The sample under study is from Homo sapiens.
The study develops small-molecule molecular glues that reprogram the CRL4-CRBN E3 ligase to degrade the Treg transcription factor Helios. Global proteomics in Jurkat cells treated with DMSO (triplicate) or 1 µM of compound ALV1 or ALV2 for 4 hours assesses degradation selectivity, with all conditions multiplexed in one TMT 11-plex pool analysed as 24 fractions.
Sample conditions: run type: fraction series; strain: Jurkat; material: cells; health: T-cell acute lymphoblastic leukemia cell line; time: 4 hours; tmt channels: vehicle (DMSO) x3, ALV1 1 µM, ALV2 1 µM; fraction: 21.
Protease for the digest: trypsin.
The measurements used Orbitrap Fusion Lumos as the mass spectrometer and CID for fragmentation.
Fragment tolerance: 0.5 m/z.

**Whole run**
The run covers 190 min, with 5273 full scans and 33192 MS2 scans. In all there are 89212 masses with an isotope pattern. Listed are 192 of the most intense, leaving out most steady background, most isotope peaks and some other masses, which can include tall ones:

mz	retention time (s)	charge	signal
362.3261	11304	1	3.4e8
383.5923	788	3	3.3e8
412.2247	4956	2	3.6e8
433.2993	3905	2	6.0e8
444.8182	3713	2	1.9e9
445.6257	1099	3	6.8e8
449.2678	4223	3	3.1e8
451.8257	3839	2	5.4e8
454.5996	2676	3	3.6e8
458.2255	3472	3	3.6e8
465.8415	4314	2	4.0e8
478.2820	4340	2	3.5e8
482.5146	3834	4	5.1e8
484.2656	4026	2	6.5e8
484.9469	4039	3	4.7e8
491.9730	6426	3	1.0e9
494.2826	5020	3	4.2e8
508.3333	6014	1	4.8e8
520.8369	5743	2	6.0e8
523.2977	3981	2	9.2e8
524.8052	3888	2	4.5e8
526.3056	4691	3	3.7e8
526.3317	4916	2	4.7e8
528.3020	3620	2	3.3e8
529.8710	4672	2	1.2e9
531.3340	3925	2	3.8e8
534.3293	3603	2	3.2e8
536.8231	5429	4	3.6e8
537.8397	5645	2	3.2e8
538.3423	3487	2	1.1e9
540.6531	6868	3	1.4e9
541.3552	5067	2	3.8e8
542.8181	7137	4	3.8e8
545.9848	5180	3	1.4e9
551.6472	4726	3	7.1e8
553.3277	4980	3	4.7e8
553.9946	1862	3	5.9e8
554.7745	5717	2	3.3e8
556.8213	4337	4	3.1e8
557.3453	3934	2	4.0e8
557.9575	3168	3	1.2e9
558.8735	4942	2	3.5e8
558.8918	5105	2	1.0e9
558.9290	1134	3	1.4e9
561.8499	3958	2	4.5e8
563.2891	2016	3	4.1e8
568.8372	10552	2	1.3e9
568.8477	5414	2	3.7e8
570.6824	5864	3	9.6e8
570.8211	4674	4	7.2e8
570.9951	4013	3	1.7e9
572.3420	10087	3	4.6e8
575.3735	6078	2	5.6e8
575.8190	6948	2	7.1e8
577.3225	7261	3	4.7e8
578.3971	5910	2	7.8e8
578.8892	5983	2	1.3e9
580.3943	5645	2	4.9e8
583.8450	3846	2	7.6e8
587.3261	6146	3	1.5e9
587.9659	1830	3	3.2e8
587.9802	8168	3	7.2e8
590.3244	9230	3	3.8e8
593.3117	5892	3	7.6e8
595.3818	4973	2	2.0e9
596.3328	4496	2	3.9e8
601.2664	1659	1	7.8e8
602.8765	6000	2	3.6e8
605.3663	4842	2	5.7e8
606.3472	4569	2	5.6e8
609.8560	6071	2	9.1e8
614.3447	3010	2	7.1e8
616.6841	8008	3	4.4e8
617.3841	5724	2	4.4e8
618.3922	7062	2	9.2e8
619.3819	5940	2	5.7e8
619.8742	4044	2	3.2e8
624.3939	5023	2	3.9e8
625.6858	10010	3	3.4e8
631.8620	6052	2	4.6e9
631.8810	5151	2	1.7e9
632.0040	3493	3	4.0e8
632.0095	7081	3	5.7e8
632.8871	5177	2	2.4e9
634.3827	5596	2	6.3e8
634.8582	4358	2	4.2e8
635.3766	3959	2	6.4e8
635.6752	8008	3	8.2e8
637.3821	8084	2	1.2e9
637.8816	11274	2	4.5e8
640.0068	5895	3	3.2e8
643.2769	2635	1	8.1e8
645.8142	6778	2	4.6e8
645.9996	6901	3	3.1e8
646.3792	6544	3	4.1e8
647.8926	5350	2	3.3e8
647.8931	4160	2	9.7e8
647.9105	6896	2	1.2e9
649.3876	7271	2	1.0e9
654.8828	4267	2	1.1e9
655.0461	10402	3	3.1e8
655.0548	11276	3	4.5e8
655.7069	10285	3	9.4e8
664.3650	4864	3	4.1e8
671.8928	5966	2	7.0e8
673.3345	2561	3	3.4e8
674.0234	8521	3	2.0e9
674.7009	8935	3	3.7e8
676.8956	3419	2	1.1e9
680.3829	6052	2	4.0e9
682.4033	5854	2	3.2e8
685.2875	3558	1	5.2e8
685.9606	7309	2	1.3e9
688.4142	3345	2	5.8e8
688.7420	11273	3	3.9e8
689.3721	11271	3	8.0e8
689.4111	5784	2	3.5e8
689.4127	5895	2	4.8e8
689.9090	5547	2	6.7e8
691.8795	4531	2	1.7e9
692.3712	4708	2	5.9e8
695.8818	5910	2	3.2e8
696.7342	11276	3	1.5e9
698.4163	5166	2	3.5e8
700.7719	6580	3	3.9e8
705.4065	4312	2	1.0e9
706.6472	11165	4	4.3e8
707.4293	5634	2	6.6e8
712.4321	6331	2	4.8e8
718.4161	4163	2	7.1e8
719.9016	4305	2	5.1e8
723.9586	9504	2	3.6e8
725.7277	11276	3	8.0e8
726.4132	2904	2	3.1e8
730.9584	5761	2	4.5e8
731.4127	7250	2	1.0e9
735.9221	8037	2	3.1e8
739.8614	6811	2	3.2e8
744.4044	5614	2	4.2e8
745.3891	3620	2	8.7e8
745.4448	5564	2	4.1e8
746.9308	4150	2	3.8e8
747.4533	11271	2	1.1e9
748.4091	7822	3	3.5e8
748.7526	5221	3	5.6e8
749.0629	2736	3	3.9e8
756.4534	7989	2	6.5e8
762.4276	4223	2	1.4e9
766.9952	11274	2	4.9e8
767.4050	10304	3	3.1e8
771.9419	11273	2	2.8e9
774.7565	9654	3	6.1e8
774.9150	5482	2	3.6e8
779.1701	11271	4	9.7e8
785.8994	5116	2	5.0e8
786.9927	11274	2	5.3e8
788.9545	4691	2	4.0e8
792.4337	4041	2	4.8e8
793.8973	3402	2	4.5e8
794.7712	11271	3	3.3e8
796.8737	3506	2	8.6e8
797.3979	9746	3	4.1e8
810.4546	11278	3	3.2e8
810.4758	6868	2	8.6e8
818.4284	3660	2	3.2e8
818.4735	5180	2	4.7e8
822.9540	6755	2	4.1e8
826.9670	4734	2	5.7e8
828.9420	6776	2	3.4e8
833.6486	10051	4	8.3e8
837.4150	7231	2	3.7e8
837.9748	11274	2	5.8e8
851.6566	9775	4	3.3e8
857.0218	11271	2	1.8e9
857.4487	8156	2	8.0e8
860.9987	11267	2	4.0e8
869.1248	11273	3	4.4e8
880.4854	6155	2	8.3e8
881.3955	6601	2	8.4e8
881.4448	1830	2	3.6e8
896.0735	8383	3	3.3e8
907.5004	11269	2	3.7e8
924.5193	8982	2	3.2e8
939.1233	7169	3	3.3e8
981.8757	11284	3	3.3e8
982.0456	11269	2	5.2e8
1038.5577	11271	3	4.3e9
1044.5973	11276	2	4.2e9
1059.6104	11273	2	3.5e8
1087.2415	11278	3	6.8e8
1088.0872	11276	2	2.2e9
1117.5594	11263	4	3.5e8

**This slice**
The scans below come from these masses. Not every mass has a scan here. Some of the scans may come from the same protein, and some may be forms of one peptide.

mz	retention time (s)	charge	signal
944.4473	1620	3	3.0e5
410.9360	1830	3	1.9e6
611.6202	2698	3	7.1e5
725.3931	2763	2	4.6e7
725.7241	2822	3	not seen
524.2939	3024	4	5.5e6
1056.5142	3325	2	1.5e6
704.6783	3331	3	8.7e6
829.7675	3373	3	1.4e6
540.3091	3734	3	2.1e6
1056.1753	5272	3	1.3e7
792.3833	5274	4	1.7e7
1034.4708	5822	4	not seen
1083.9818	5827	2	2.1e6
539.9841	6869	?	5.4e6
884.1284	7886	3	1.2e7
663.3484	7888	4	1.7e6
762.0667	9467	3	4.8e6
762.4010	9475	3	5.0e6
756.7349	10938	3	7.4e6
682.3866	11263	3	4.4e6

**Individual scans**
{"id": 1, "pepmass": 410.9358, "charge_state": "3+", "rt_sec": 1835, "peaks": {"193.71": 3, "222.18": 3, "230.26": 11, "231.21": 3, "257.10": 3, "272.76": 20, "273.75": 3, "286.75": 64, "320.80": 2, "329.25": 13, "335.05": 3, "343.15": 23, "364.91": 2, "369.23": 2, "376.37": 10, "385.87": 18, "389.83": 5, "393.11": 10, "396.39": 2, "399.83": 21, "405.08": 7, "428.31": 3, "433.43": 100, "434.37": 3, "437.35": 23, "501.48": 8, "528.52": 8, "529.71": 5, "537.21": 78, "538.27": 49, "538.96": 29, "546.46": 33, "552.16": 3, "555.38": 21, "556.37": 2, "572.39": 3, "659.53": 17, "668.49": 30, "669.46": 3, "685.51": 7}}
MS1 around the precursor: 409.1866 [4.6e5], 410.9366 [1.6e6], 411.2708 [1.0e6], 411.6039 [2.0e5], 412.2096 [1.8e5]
Annotated peaks: 376.37 = y1, 433.43 = y2, 546.46 = y3, 659.53 = y4, 193.71 = b1²⁺, 222.18 = b2²⁺, 572.39 = b3, 286.75 = b3²⁺, 685.51 = b4, 343.15 = b4²⁺, 399.83 = b5²⁺, 428.31 = b6²⁺, 528.52 = y3-H2O, 385.87 = y5-H2O²⁺, 555.38 = b3-NH3, 434.37 = y2 M+1, 556.37 = b3-NH3 M+1
Top candidate: [+229.1629]-RGEIIGK[+229.1629]
ID confidence: 0.99
Not ruled out: none

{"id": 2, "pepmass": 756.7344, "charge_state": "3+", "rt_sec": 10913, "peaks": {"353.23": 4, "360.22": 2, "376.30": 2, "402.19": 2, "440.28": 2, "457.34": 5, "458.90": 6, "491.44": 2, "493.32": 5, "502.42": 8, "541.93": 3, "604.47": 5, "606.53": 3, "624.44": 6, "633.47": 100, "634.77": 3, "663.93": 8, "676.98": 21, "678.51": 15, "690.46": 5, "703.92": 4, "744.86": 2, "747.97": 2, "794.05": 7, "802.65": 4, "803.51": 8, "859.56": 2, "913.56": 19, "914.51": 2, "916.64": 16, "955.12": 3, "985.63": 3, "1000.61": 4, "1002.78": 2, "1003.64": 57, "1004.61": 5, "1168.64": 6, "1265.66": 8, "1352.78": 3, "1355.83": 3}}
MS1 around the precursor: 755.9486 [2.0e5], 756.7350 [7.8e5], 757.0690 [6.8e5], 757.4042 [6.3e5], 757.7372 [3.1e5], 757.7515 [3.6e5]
Annotated peaks: 913.56 = y8, 457.34 = y8²⁺, 1000.61 = y9, 1168.64 = y11, 1265.66 = y12, 633.47 = y12²⁺, 1352.78 = y13, 676.98 = y13²⁺, 690.46 = b4, 803.51 = b5, 916.64 = b6, 1003.64 = b7, 502.42 = b7²⁺, 1355.83 = b11, 678.51 = b11²⁺, 955.12 = b16²⁺, 624.44 = y12-H2O²⁺, 985.63 = b7-H2O, 914.51 = y8 M+1, 1004.61 = b7 M+1
Top candidate: [+229.1629]-SPFEIISPPASPPEMVGQR
ID confidence: 0.99
Not ruled out: none

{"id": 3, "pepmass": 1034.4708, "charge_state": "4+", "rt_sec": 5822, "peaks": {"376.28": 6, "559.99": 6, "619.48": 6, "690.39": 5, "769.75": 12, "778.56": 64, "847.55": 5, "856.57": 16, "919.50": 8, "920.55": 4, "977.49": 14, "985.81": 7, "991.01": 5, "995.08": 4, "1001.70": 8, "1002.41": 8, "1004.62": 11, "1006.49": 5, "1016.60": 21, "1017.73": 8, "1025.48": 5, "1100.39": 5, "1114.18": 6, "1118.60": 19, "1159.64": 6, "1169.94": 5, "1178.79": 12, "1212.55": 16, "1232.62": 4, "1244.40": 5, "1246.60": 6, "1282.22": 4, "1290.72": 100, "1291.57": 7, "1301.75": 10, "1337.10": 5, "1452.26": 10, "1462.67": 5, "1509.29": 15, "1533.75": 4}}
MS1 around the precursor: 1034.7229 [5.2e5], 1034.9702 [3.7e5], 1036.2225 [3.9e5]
Annotated peaks: 376.28 = y1, 619.48 = y3, 690.39 = y4, 1118.60 = y8, 559.99 = y8²⁺, 1232.62 = y9, 778.56 = y12²⁺, 856.57 = y13²⁺, 977.49 = y15²⁺, 1114.18 = y17²⁺, 1178.79 = y18²⁺, 1244.40 = y19²⁺, 1301.75 = y20²⁺, 1337.10 = y21²⁺, 1159.64 = b8, 1246.60 = b9, 1462.67 = b11, 1533.75 = b12, 1212.55 = b19²⁺, 1290.72 = b20²⁺, 1452.26 = b23²⁺, 1509.29 = b24²⁺, 1004.62 = y7-NH3
Top candidate: [+229.1629]-VPTEENEMSSEADMEC[+57.0215]LNQRPPENPDTDANEK[+229.1629]
ID confidence: 0.99
Not ruled out: none

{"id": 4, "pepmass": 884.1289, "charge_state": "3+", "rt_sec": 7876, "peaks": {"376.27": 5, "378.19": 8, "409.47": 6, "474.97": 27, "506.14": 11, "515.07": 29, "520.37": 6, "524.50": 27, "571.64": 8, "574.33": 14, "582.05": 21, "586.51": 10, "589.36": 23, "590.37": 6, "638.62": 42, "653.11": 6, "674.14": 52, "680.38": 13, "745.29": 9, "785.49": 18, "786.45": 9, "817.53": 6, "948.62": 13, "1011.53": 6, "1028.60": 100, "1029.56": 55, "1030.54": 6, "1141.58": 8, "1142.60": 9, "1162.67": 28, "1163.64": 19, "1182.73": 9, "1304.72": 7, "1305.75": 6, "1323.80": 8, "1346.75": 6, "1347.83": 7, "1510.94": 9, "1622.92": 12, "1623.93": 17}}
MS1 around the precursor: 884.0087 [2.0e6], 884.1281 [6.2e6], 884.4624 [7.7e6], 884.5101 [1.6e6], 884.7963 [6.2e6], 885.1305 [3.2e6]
Annotated peaks: 376.27 = y1, 520.37 = y3, 680.38 = y4, 817.53 = y5, 409.47 = y5²⁺, 1028.60 = y7, 515.07 = y7²⁺, 1141.58 = y8, 571.64 = y8²⁺, 1304.72 = y9, 653.11 = y9²⁺, 745.29 = y11²⁺, 1182.73 = y20²⁺, 589.36 = b5, 785.49 = b7, 948.62 = b8, 474.97 = b8²⁺, 524.50 = b9²⁺, 1162.67 = b10, 582.05 = b10²⁺, 638.62 = b11²⁺, 1346.75 = b12, 674.14 = b12²⁺, 1622.92 = b14, 1011.53 = y7-NH3, 590.37 = b5 M+1, 786.45 = b7 M+1, 1029.56 = y7 M+1, 1163.64 = b10 M+1, 1305.75 = y9 M+1
Top candidate: [+229.1629]-GSSGAPVYVDLAYIPNHC[+57.0215]SGK[+229.1629]
ID confidence: 0.99
Not ruled out: none

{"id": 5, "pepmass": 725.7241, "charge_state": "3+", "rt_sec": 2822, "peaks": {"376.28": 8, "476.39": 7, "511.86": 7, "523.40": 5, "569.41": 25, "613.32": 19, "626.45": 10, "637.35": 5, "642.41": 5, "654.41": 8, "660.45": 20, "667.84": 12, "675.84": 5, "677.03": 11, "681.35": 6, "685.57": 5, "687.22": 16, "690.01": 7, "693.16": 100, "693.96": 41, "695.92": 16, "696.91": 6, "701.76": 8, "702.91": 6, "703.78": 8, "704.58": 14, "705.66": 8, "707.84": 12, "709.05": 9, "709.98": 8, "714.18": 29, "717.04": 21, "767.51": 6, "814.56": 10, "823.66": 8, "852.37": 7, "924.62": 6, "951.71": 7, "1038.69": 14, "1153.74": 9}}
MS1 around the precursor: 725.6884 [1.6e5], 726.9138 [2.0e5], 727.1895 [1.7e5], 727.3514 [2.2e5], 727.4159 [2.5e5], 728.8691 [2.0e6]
Annotated peaks: 376.28 = y1, 523.40 = y2, 637.35 = y3, 823.66 = y5, 924.62 = y6, 1038.69 = y7, 1153.74 = y8, 613.32 = y9²⁺, 681.35 = y10²⁺, 814.56 = b5, 951.71 = b6, 476.39 = b6²⁺, 511.86 = b7²⁺, 569.41 = b8²⁺, 626.45 = b9²⁺, 677.03 = b10²⁺, 667.84 = b10-H2O²⁺, 685.57 = a4
Top candidate: [+229.1629]-NQQITHAN[+0.9840]NTVSNFK[+229.1629]
ID confidence: 0.95
Not ruled out: [+229.1629]-NQQITHANN[+0.9840]TVSNFK[+229.1629] (confidence 0.05)

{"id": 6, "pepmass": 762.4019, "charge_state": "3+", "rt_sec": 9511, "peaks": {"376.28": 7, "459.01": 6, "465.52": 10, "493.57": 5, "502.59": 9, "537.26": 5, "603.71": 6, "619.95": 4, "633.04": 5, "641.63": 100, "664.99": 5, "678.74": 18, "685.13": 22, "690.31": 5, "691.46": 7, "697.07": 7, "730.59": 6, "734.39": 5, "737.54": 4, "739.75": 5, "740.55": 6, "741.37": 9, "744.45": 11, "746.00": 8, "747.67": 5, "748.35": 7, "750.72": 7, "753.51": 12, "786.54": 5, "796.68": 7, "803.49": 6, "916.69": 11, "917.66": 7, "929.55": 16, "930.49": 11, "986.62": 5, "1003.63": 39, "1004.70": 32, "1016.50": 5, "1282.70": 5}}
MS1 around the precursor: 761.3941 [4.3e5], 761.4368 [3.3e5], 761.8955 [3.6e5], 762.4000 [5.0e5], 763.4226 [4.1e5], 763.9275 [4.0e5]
Annotated peaks: 929.55 = y8, 465.52 = y8²⁺, 1016.50 = y9, 641.63 = y12²⁺, 685.13 = y13²⁺, 741.37 = y14²⁺, 690.31 = b4, 803.49 = b5, 916.69 = b6, 1003.63 = b7, 502.59 = b7²⁺, 678.74 = b11²⁺, 917.66 = b6 M+1, 930.49 = y8 M+1
Top candidate: [+229.1629]-SPFEIISPPASPPEM[+15.9949]VGQR as its M+1 isotope
ID confidence: 0.90
Not ruled out: none

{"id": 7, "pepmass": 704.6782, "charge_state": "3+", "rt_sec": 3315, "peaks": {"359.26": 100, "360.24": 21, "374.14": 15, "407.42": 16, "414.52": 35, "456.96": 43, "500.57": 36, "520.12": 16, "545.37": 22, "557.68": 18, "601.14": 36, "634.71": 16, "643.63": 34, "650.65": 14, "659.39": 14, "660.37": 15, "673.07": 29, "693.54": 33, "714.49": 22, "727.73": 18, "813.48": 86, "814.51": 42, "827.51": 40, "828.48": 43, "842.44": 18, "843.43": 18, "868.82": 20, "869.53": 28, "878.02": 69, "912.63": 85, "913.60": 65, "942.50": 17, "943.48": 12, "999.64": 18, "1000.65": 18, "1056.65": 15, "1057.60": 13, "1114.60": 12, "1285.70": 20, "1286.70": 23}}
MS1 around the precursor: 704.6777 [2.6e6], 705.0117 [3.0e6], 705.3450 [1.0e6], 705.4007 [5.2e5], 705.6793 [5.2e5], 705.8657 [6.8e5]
Annotated peaks: 359.26 = y3, 545.37 = y5, 659.39 = y6, 827.51 = y8, 414.52 = y8²⁺, 942.50 = y9, 557.68 = y11²⁺, 601.14 = y12²⁺, 650.65 = y13²⁺, 714.49 = b4, 813.48 = b5, 407.42 = b5²⁺, 912.63 = b6, 456.96 = b6²⁺, 999.64 = b7, 500.57 = b7²⁺, 1285.70 = b10, 643.63 = b10²⁺, 727.73 = b12²⁺, 1056.65 = b8 or y10, 360.24 = y3 M+1, 814.51 = b5 M+1, 943.48 = y9 M+1
Top candidate: [+229.1629]-ASYYVVSGNDPANGEPSR
ID confidence: 0.99
Not ruled out: none

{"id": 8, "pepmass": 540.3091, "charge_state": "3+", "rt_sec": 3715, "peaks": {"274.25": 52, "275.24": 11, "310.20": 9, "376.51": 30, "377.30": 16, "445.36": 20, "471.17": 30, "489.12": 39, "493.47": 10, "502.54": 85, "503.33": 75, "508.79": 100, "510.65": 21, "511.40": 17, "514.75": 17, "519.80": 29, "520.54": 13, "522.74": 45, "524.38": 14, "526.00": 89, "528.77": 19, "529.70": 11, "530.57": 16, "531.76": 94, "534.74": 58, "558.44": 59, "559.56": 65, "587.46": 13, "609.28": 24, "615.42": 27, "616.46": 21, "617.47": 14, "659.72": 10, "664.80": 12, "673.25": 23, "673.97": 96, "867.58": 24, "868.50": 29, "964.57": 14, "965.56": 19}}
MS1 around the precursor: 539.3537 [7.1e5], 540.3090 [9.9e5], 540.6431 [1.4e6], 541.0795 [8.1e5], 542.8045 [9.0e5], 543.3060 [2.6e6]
Annotated peaks: 274.25 = y2, 615.42 = y5, 964.57 = y8, 531.76 = y9²⁺, 445.36 = b2, 558.44 = b3, 559.56 = b8²⁺, 609.28 = b9²⁺, 502.54 = y4 or b7²⁺, 867.58 = y7 or b6, 534.74 = parent-H2O³⁺
Top candidate: [+229.1629]-TNLPPDHLVEVR
ID confidence: 0.99
Not ruled out: none

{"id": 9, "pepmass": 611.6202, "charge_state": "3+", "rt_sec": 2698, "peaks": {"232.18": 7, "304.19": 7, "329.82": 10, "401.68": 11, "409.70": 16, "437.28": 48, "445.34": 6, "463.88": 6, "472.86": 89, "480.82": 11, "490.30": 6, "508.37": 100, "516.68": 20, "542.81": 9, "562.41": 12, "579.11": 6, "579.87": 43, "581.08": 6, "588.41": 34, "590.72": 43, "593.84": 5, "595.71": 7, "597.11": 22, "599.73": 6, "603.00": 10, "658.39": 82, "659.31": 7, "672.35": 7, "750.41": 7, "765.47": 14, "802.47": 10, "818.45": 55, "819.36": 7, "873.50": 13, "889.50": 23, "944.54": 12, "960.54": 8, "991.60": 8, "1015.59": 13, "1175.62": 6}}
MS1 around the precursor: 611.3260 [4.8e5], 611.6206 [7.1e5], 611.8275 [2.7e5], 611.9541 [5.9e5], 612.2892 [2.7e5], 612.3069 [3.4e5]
Annotated peaks: 304.19 = y2, 490.30 = y3, 658.39 = y5, 329.82 = y5²⁺, 818.45 = y6, 409.70 = y6²⁺, 889.50 = y7, 445.34 = y7²⁺, 960.54 = y8, 480.82 = y8²⁺, 516.68 = y9²⁺, 802.47 = b5, 401.68 = b5²⁺, 873.50 = b6, 944.54 = b7, 472.86 = b7²⁺, 1015.59 = b8, 508.37 = b8²⁺, 1175.62 = b9, 588.41 = b9²⁺, 672.35 = b11²⁺, 765.47 = b12²⁺, 463.88 = b7-H2O²⁺, 659.31 = y5 M+1, 819.36 = y6 M+1
Top candidate: [+229.1629]-AENEEAAAC[+57.0215]PAWER
ID confidence: 0.99
Not ruled out: none

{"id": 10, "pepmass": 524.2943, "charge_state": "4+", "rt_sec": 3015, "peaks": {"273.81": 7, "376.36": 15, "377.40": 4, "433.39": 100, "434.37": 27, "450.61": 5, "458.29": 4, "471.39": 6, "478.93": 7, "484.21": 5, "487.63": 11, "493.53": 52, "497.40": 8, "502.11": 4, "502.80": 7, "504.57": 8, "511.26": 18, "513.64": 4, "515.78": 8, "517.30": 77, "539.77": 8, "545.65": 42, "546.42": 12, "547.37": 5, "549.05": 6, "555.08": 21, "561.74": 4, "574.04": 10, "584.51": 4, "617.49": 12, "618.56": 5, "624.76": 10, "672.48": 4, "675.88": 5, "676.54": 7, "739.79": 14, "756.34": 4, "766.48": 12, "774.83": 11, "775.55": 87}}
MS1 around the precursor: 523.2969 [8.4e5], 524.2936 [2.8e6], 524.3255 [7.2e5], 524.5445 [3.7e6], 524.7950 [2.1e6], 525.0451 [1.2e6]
Annotated peaks: 376.36 = y1, 433.39 = y2, 273.81 = y3²⁺, 617.49 = y4, 675.88 = y10²⁺, 504.57 = y11³⁺, 471.39 = b2, 584.51 = b3, 624.76 = b8²⁺, 739.79 = b10²⁺, 774.83 = b11²⁺, 517.30 = b11³⁺, 574.04 = b13³⁺, 377.40 = y1 M+1, 434.37 = y2 M+1, 618.56 = y4 M+1
Top candidate: [+229.1629]-LQIC[+57.0215]TQHHTEAIGK[+229.1629]
ID confidence: 0.99
Not ruled out: none

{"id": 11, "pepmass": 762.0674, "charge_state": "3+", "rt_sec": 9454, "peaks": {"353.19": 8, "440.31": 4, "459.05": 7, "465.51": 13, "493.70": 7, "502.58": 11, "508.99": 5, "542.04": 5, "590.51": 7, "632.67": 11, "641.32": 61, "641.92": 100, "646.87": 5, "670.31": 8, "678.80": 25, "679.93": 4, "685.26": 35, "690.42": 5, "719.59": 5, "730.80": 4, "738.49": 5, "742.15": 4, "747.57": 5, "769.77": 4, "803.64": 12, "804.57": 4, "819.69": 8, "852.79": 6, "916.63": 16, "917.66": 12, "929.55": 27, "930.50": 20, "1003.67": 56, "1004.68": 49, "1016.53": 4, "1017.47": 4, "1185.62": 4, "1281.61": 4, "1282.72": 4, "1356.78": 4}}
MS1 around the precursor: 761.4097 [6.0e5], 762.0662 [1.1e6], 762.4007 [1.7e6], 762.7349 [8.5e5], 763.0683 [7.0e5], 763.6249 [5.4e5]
Relative to scan 2, the neutral mass is about 16.00 Da heavier. Recurring here: that scan's b4, b5, b6, b7, b7²⁺ and b11²⁺. Moved by the same mass, divided by the ion's charge: that scan's y8 to 929.55, y8²⁺ to 465.51, y9 to 1016.53, y12 to 1281.61, y12²⁺ to 641.32.
Annotated peaks: 929.55 = y8, 465.51 = y8²⁺, 1016.53 = y9, 508.99 = y9²⁺, 1281.61 = y12, 641.32 = y12²⁺, 685.26 = y13²⁺, 690.42 = b4, 803.64 = b5, 916.63 = b6, 1003.67 = b7, 502.58 = b7²⁺, 678.80 = b11²⁺, 632.67 = y12-H2O²⁺, 590.51 = b9-H2O²⁺, 804.57 = b5 M+1, 917.66 = b6 M+1, 930.50 = y8 M+1, 1282.72 = y12 M+1
Top candidate: [+229.1629]-SPFEIISPPASPPEM[+15.9949]VGQR
ID confidence: 0.90
Not ruled out: none

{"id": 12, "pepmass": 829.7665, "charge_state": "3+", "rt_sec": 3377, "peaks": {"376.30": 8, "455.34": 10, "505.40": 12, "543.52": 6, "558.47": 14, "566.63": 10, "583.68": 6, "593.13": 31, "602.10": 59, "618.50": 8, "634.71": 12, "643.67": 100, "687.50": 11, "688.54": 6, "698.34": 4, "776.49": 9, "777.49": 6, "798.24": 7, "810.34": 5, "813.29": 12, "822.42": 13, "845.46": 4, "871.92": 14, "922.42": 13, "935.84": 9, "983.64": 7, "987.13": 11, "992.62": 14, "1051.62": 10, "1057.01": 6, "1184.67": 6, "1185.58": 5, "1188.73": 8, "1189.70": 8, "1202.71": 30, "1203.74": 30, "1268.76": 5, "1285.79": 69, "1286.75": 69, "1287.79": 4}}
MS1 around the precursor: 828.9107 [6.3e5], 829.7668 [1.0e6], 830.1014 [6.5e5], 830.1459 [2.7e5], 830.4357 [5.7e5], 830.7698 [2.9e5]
Annotated peaks: 376.30 = y1, 505.40 = y2, 618.50 = y3, 776.49 = y5, 566.63 = y8²⁺, 1188.73 = y9, 1285.79 = y10, 643.67 = y10²⁺, 822.42 = y11²⁺, 871.92 = y12²⁺, 922.42 = y13²⁺, 845.46 = b8, 1202.71 = b9, 602.10 = b9²⁺, 935.84 = b16²⁺, 1268.76 = y10-NH3, 813.29 = y11-H2O²⁺, 1184.67 = b9-H2O, 593.13 = b9-H2O²⁺, 777.49 = y5 M+1, 1185.58 = b9-H2O M+1, 1286.75 = y10 M+1
Top candidate: EDAAEETVK[+229.1629]PGPEEGTLEK[+229.1629]
ID confidence: 0.99
Not ruled out: none

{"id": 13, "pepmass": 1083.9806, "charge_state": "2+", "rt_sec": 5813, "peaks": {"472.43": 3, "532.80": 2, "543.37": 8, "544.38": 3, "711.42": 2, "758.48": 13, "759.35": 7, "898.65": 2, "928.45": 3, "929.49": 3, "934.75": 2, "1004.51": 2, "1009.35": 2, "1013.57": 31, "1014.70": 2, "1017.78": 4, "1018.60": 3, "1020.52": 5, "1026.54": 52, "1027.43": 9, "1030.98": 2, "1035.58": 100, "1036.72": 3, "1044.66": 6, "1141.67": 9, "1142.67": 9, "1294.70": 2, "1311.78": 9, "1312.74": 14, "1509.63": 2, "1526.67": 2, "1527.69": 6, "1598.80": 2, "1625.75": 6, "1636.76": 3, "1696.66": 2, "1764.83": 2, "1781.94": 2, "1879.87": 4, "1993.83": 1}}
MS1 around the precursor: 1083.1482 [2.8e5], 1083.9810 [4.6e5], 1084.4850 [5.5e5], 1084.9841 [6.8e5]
Annotated peaks: 758.48 = y6, 1026.54 = y8, 1527.69 = y12, 472.43 = b2, 543.37 = b3, 1141.67 = b8, 928.45 = y8-H3PO4, 1509.63 = y12-H2O, 1526.67 = y13-H3PO4, 1311.78 = b10-H3PO4, 544.38 = b3 M+1, 759.35 = y6 M+1, 1027.43 = y8 M+1
Top candidate: [+229.1629]-ELAPAWEDTS[+79.9663]PEQDNR
ID confidence: 0.80
Not ruled out: anything else (confidence 0.20)

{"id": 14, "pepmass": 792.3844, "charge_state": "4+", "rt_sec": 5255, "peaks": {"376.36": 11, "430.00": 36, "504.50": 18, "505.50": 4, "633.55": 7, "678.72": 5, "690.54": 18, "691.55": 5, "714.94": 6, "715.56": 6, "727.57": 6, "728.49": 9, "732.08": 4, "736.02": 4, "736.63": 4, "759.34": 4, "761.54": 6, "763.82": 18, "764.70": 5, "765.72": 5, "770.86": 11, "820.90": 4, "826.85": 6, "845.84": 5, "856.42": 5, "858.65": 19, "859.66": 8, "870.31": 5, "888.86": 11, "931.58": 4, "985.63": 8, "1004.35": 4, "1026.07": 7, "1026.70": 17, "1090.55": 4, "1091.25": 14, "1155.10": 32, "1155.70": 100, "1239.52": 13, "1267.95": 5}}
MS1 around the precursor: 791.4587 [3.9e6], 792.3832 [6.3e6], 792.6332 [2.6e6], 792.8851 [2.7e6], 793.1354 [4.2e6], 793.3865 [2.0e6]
Annotated peaks: 376.36 = y1, 504.50 = y2, 633.55 = y3, 690.54 = y4, 761.54 = y5, 858.65 = y6, 430.00 = y6²⁺, 736.02 = y11²⁺, 870.31 = y13²⁺, 728.49 = b5, 985.63 = b7, 1026.07 = b15²⁺, 1090.55 = b16²⁺, 1155.10 = b17²⁺, 1239.52 = b19²⁺, 1267.95 = b20²⁺, 505.50 = y2 M+1, 691.55 = y4 M+1, 859.66 = y6 M+1
Top candidate: [+229.1629]-GQDVVQEWQETS[+79.9663]PTREEPAGEQK[+229.1629]
ID confidence: 0.90
Not ruled out: none

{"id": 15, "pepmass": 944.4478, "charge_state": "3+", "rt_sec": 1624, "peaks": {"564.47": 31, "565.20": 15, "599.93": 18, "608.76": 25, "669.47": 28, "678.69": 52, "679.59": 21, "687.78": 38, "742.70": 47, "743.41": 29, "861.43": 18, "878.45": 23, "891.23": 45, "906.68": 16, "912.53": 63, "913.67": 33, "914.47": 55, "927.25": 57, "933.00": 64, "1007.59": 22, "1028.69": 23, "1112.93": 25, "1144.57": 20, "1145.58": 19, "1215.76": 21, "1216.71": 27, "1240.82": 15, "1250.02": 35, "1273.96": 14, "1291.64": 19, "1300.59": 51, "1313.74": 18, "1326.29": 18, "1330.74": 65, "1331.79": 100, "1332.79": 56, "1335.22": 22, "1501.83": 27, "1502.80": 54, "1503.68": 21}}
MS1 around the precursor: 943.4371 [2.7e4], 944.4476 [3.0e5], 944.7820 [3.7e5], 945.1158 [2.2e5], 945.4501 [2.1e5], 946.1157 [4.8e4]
Annotated peaks: 878.45 = y8, 1330.74 = y12, 1144.57 = b8, 1215.76 = b9, 1501.83 = b12, 861.43 = y8-NH3, 1216.71 = y11-NH3, 1313.74 = y12-NH3, 742.70 = b12-H2O²⁺
Top candidate: [+229.1629]-NVQQDNSEAGTQPQVQTDAQQTSQ
ID confidence: 0.60
Not ruled out: anything else (confidence 0.40)

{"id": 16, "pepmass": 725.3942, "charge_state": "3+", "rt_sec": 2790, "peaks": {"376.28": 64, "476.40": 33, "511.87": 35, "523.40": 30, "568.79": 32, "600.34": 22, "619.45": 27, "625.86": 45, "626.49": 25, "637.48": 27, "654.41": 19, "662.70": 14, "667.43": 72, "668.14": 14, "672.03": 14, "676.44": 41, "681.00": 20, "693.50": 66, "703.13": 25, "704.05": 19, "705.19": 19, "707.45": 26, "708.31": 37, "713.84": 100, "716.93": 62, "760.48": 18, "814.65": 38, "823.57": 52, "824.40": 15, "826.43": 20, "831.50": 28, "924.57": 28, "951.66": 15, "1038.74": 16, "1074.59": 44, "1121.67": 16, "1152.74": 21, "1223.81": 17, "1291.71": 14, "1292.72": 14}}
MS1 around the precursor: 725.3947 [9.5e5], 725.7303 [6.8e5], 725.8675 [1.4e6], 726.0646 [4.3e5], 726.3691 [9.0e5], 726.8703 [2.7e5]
Compared with scan 5, the neutral mass is about 0.99 Da lighter. Recurring here: scan 5's b7²⁺, y1, y2, y3, y5, y6, y7 and y10²⁺.
Annotated peaks: 376.28 = y1, 523.40 = y2, 637.48 = y3, 823.57 = y5, 924.57 = y6, 1038.74 = y7, 1152.74 = y8, 1223.81 = y9, 681.00 = y10²⁺, 600.34 = b3, 814.65 = b5, 951.66 = b6, 476.40 = b6²⁺, 511.87 = b7²⁺, 625.86 = b9²⁺, 676.44 = b10²⁺, 826.43 = b13²⁺, 619.45 = y3-H2O, 707.45 = y4-NH3, 672.03 = y10-H2O²⁺, 667.43 = b10-H2O²⁺, 716.93 = b11-H2O²⁺, 760.48 = b12-H2O²⁺, 568.79 = b8²⁺ or y13³⁺, 824.40 = y5 M+1
Top candidate: [+229.1629]-NQQITHANNTVSNFK[+229.1629]
ID confidence: 0.99
Not ruled out: none

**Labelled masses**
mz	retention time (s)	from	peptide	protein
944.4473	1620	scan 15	[+229.1629]-NVQQDNSEAGTQPQVQTDAQQTSQ (uncertain)	HSPH1, if the peptide is right
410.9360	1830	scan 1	[+229.1629]-RGEIIGK[+229.1629]	MAP1A
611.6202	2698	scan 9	[+229.1629]-AENEEAAAC[+57.0215]PAWER	MAP1A
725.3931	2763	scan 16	[+229.1629]-NQQITHANNTVSNFK[+229.1629]	HSPH1
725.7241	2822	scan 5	[+229.1629]-NQQITHAN[+0.9840]NTVSNFK[+229.1629] (site uncertain)	HSPH1
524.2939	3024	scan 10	[+229.1629]-LQIC[+57.0215]TQHHTEAIGK[+229.1629]	OSBPL11
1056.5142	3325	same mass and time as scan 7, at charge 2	[+229.1629]-ASYYVVSGNDPANGEPSR	MAP1A
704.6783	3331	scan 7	[+229.1629]-ASYYVVSGNDPANGEPSR	MAP1A
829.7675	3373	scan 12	EDAAEETVK[+229.1629]PGPEEGTLEK[+229.1629]	MAP1A
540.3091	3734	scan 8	[+229.1629]-TNLPPDHLVEVR	OSBPL11
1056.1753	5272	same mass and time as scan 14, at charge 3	[+229.1629]-GQDVVQEWQETS[+79.9663]PTREEPAGEQK[+229.1629]	MAP1A
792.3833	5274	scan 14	[+229.1629]-GQDVVQEWQETS[+79.9663]PTREEPAGEQK[+229.1629]	MAP1A
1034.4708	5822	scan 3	[+229.1629]-VPTEENEMSSEADMEC[+57.0215]LNQRPPENPDTDANEK[+229.1629]	a variant or close relative of HSPH1
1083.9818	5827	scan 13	[+229.1629]-ELAPAWEDTS[+79.9663]PEQDNR (uncertain)	MAP1A, if the peptide is right
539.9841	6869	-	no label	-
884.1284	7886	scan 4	[+229.1629]-GSSGAPVYVDLAYIPNHC[+57.0215]SGK[+229.1629]	MAP1A
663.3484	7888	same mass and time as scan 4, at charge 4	[+229.1629]-GSSGAPVYVDLAYIPNHC[+57.0215]SGK[+229.1629]	MAP1A
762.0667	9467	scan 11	[+229.1629]-SPFEIISPPASPPEM[+15.9949]VGQR	MAP1A
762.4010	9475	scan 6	[+229.1629]-SPFEIISPPASPPEM[+15.9949]VGQR as its M+1 isotope	MAP1A
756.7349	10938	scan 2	[+229.1629]-SPFEIISPPASPPEMVGQR	MAP1A
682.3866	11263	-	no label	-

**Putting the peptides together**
- Scans 1, 2, 4, 6, 7, 9, 11, 12 and 14: 7 peptides of Microtubule-associated protein 1A (MAP1A, P78559). These scans cover residues 924-930, 1042-1060, 1643-1665, 1791-1809, 2377-2390, 2685-2705 and 2717-2734 of its 2803 residues. Scan 13 may belong here too.
- Scans 3, 5 and 16: 2 peptides of Heat shock protein 105 kDa (HSPH1, Q92598) or of its close relatives. Scan 15 may belong here too.
- Scans 8 and 10: 2 peptides of Oxysterol-binding protein-related protein 11 (OSBPL11, Q9BXB4). These scans cover residues 150-163 and 210-221 of its 747 residues.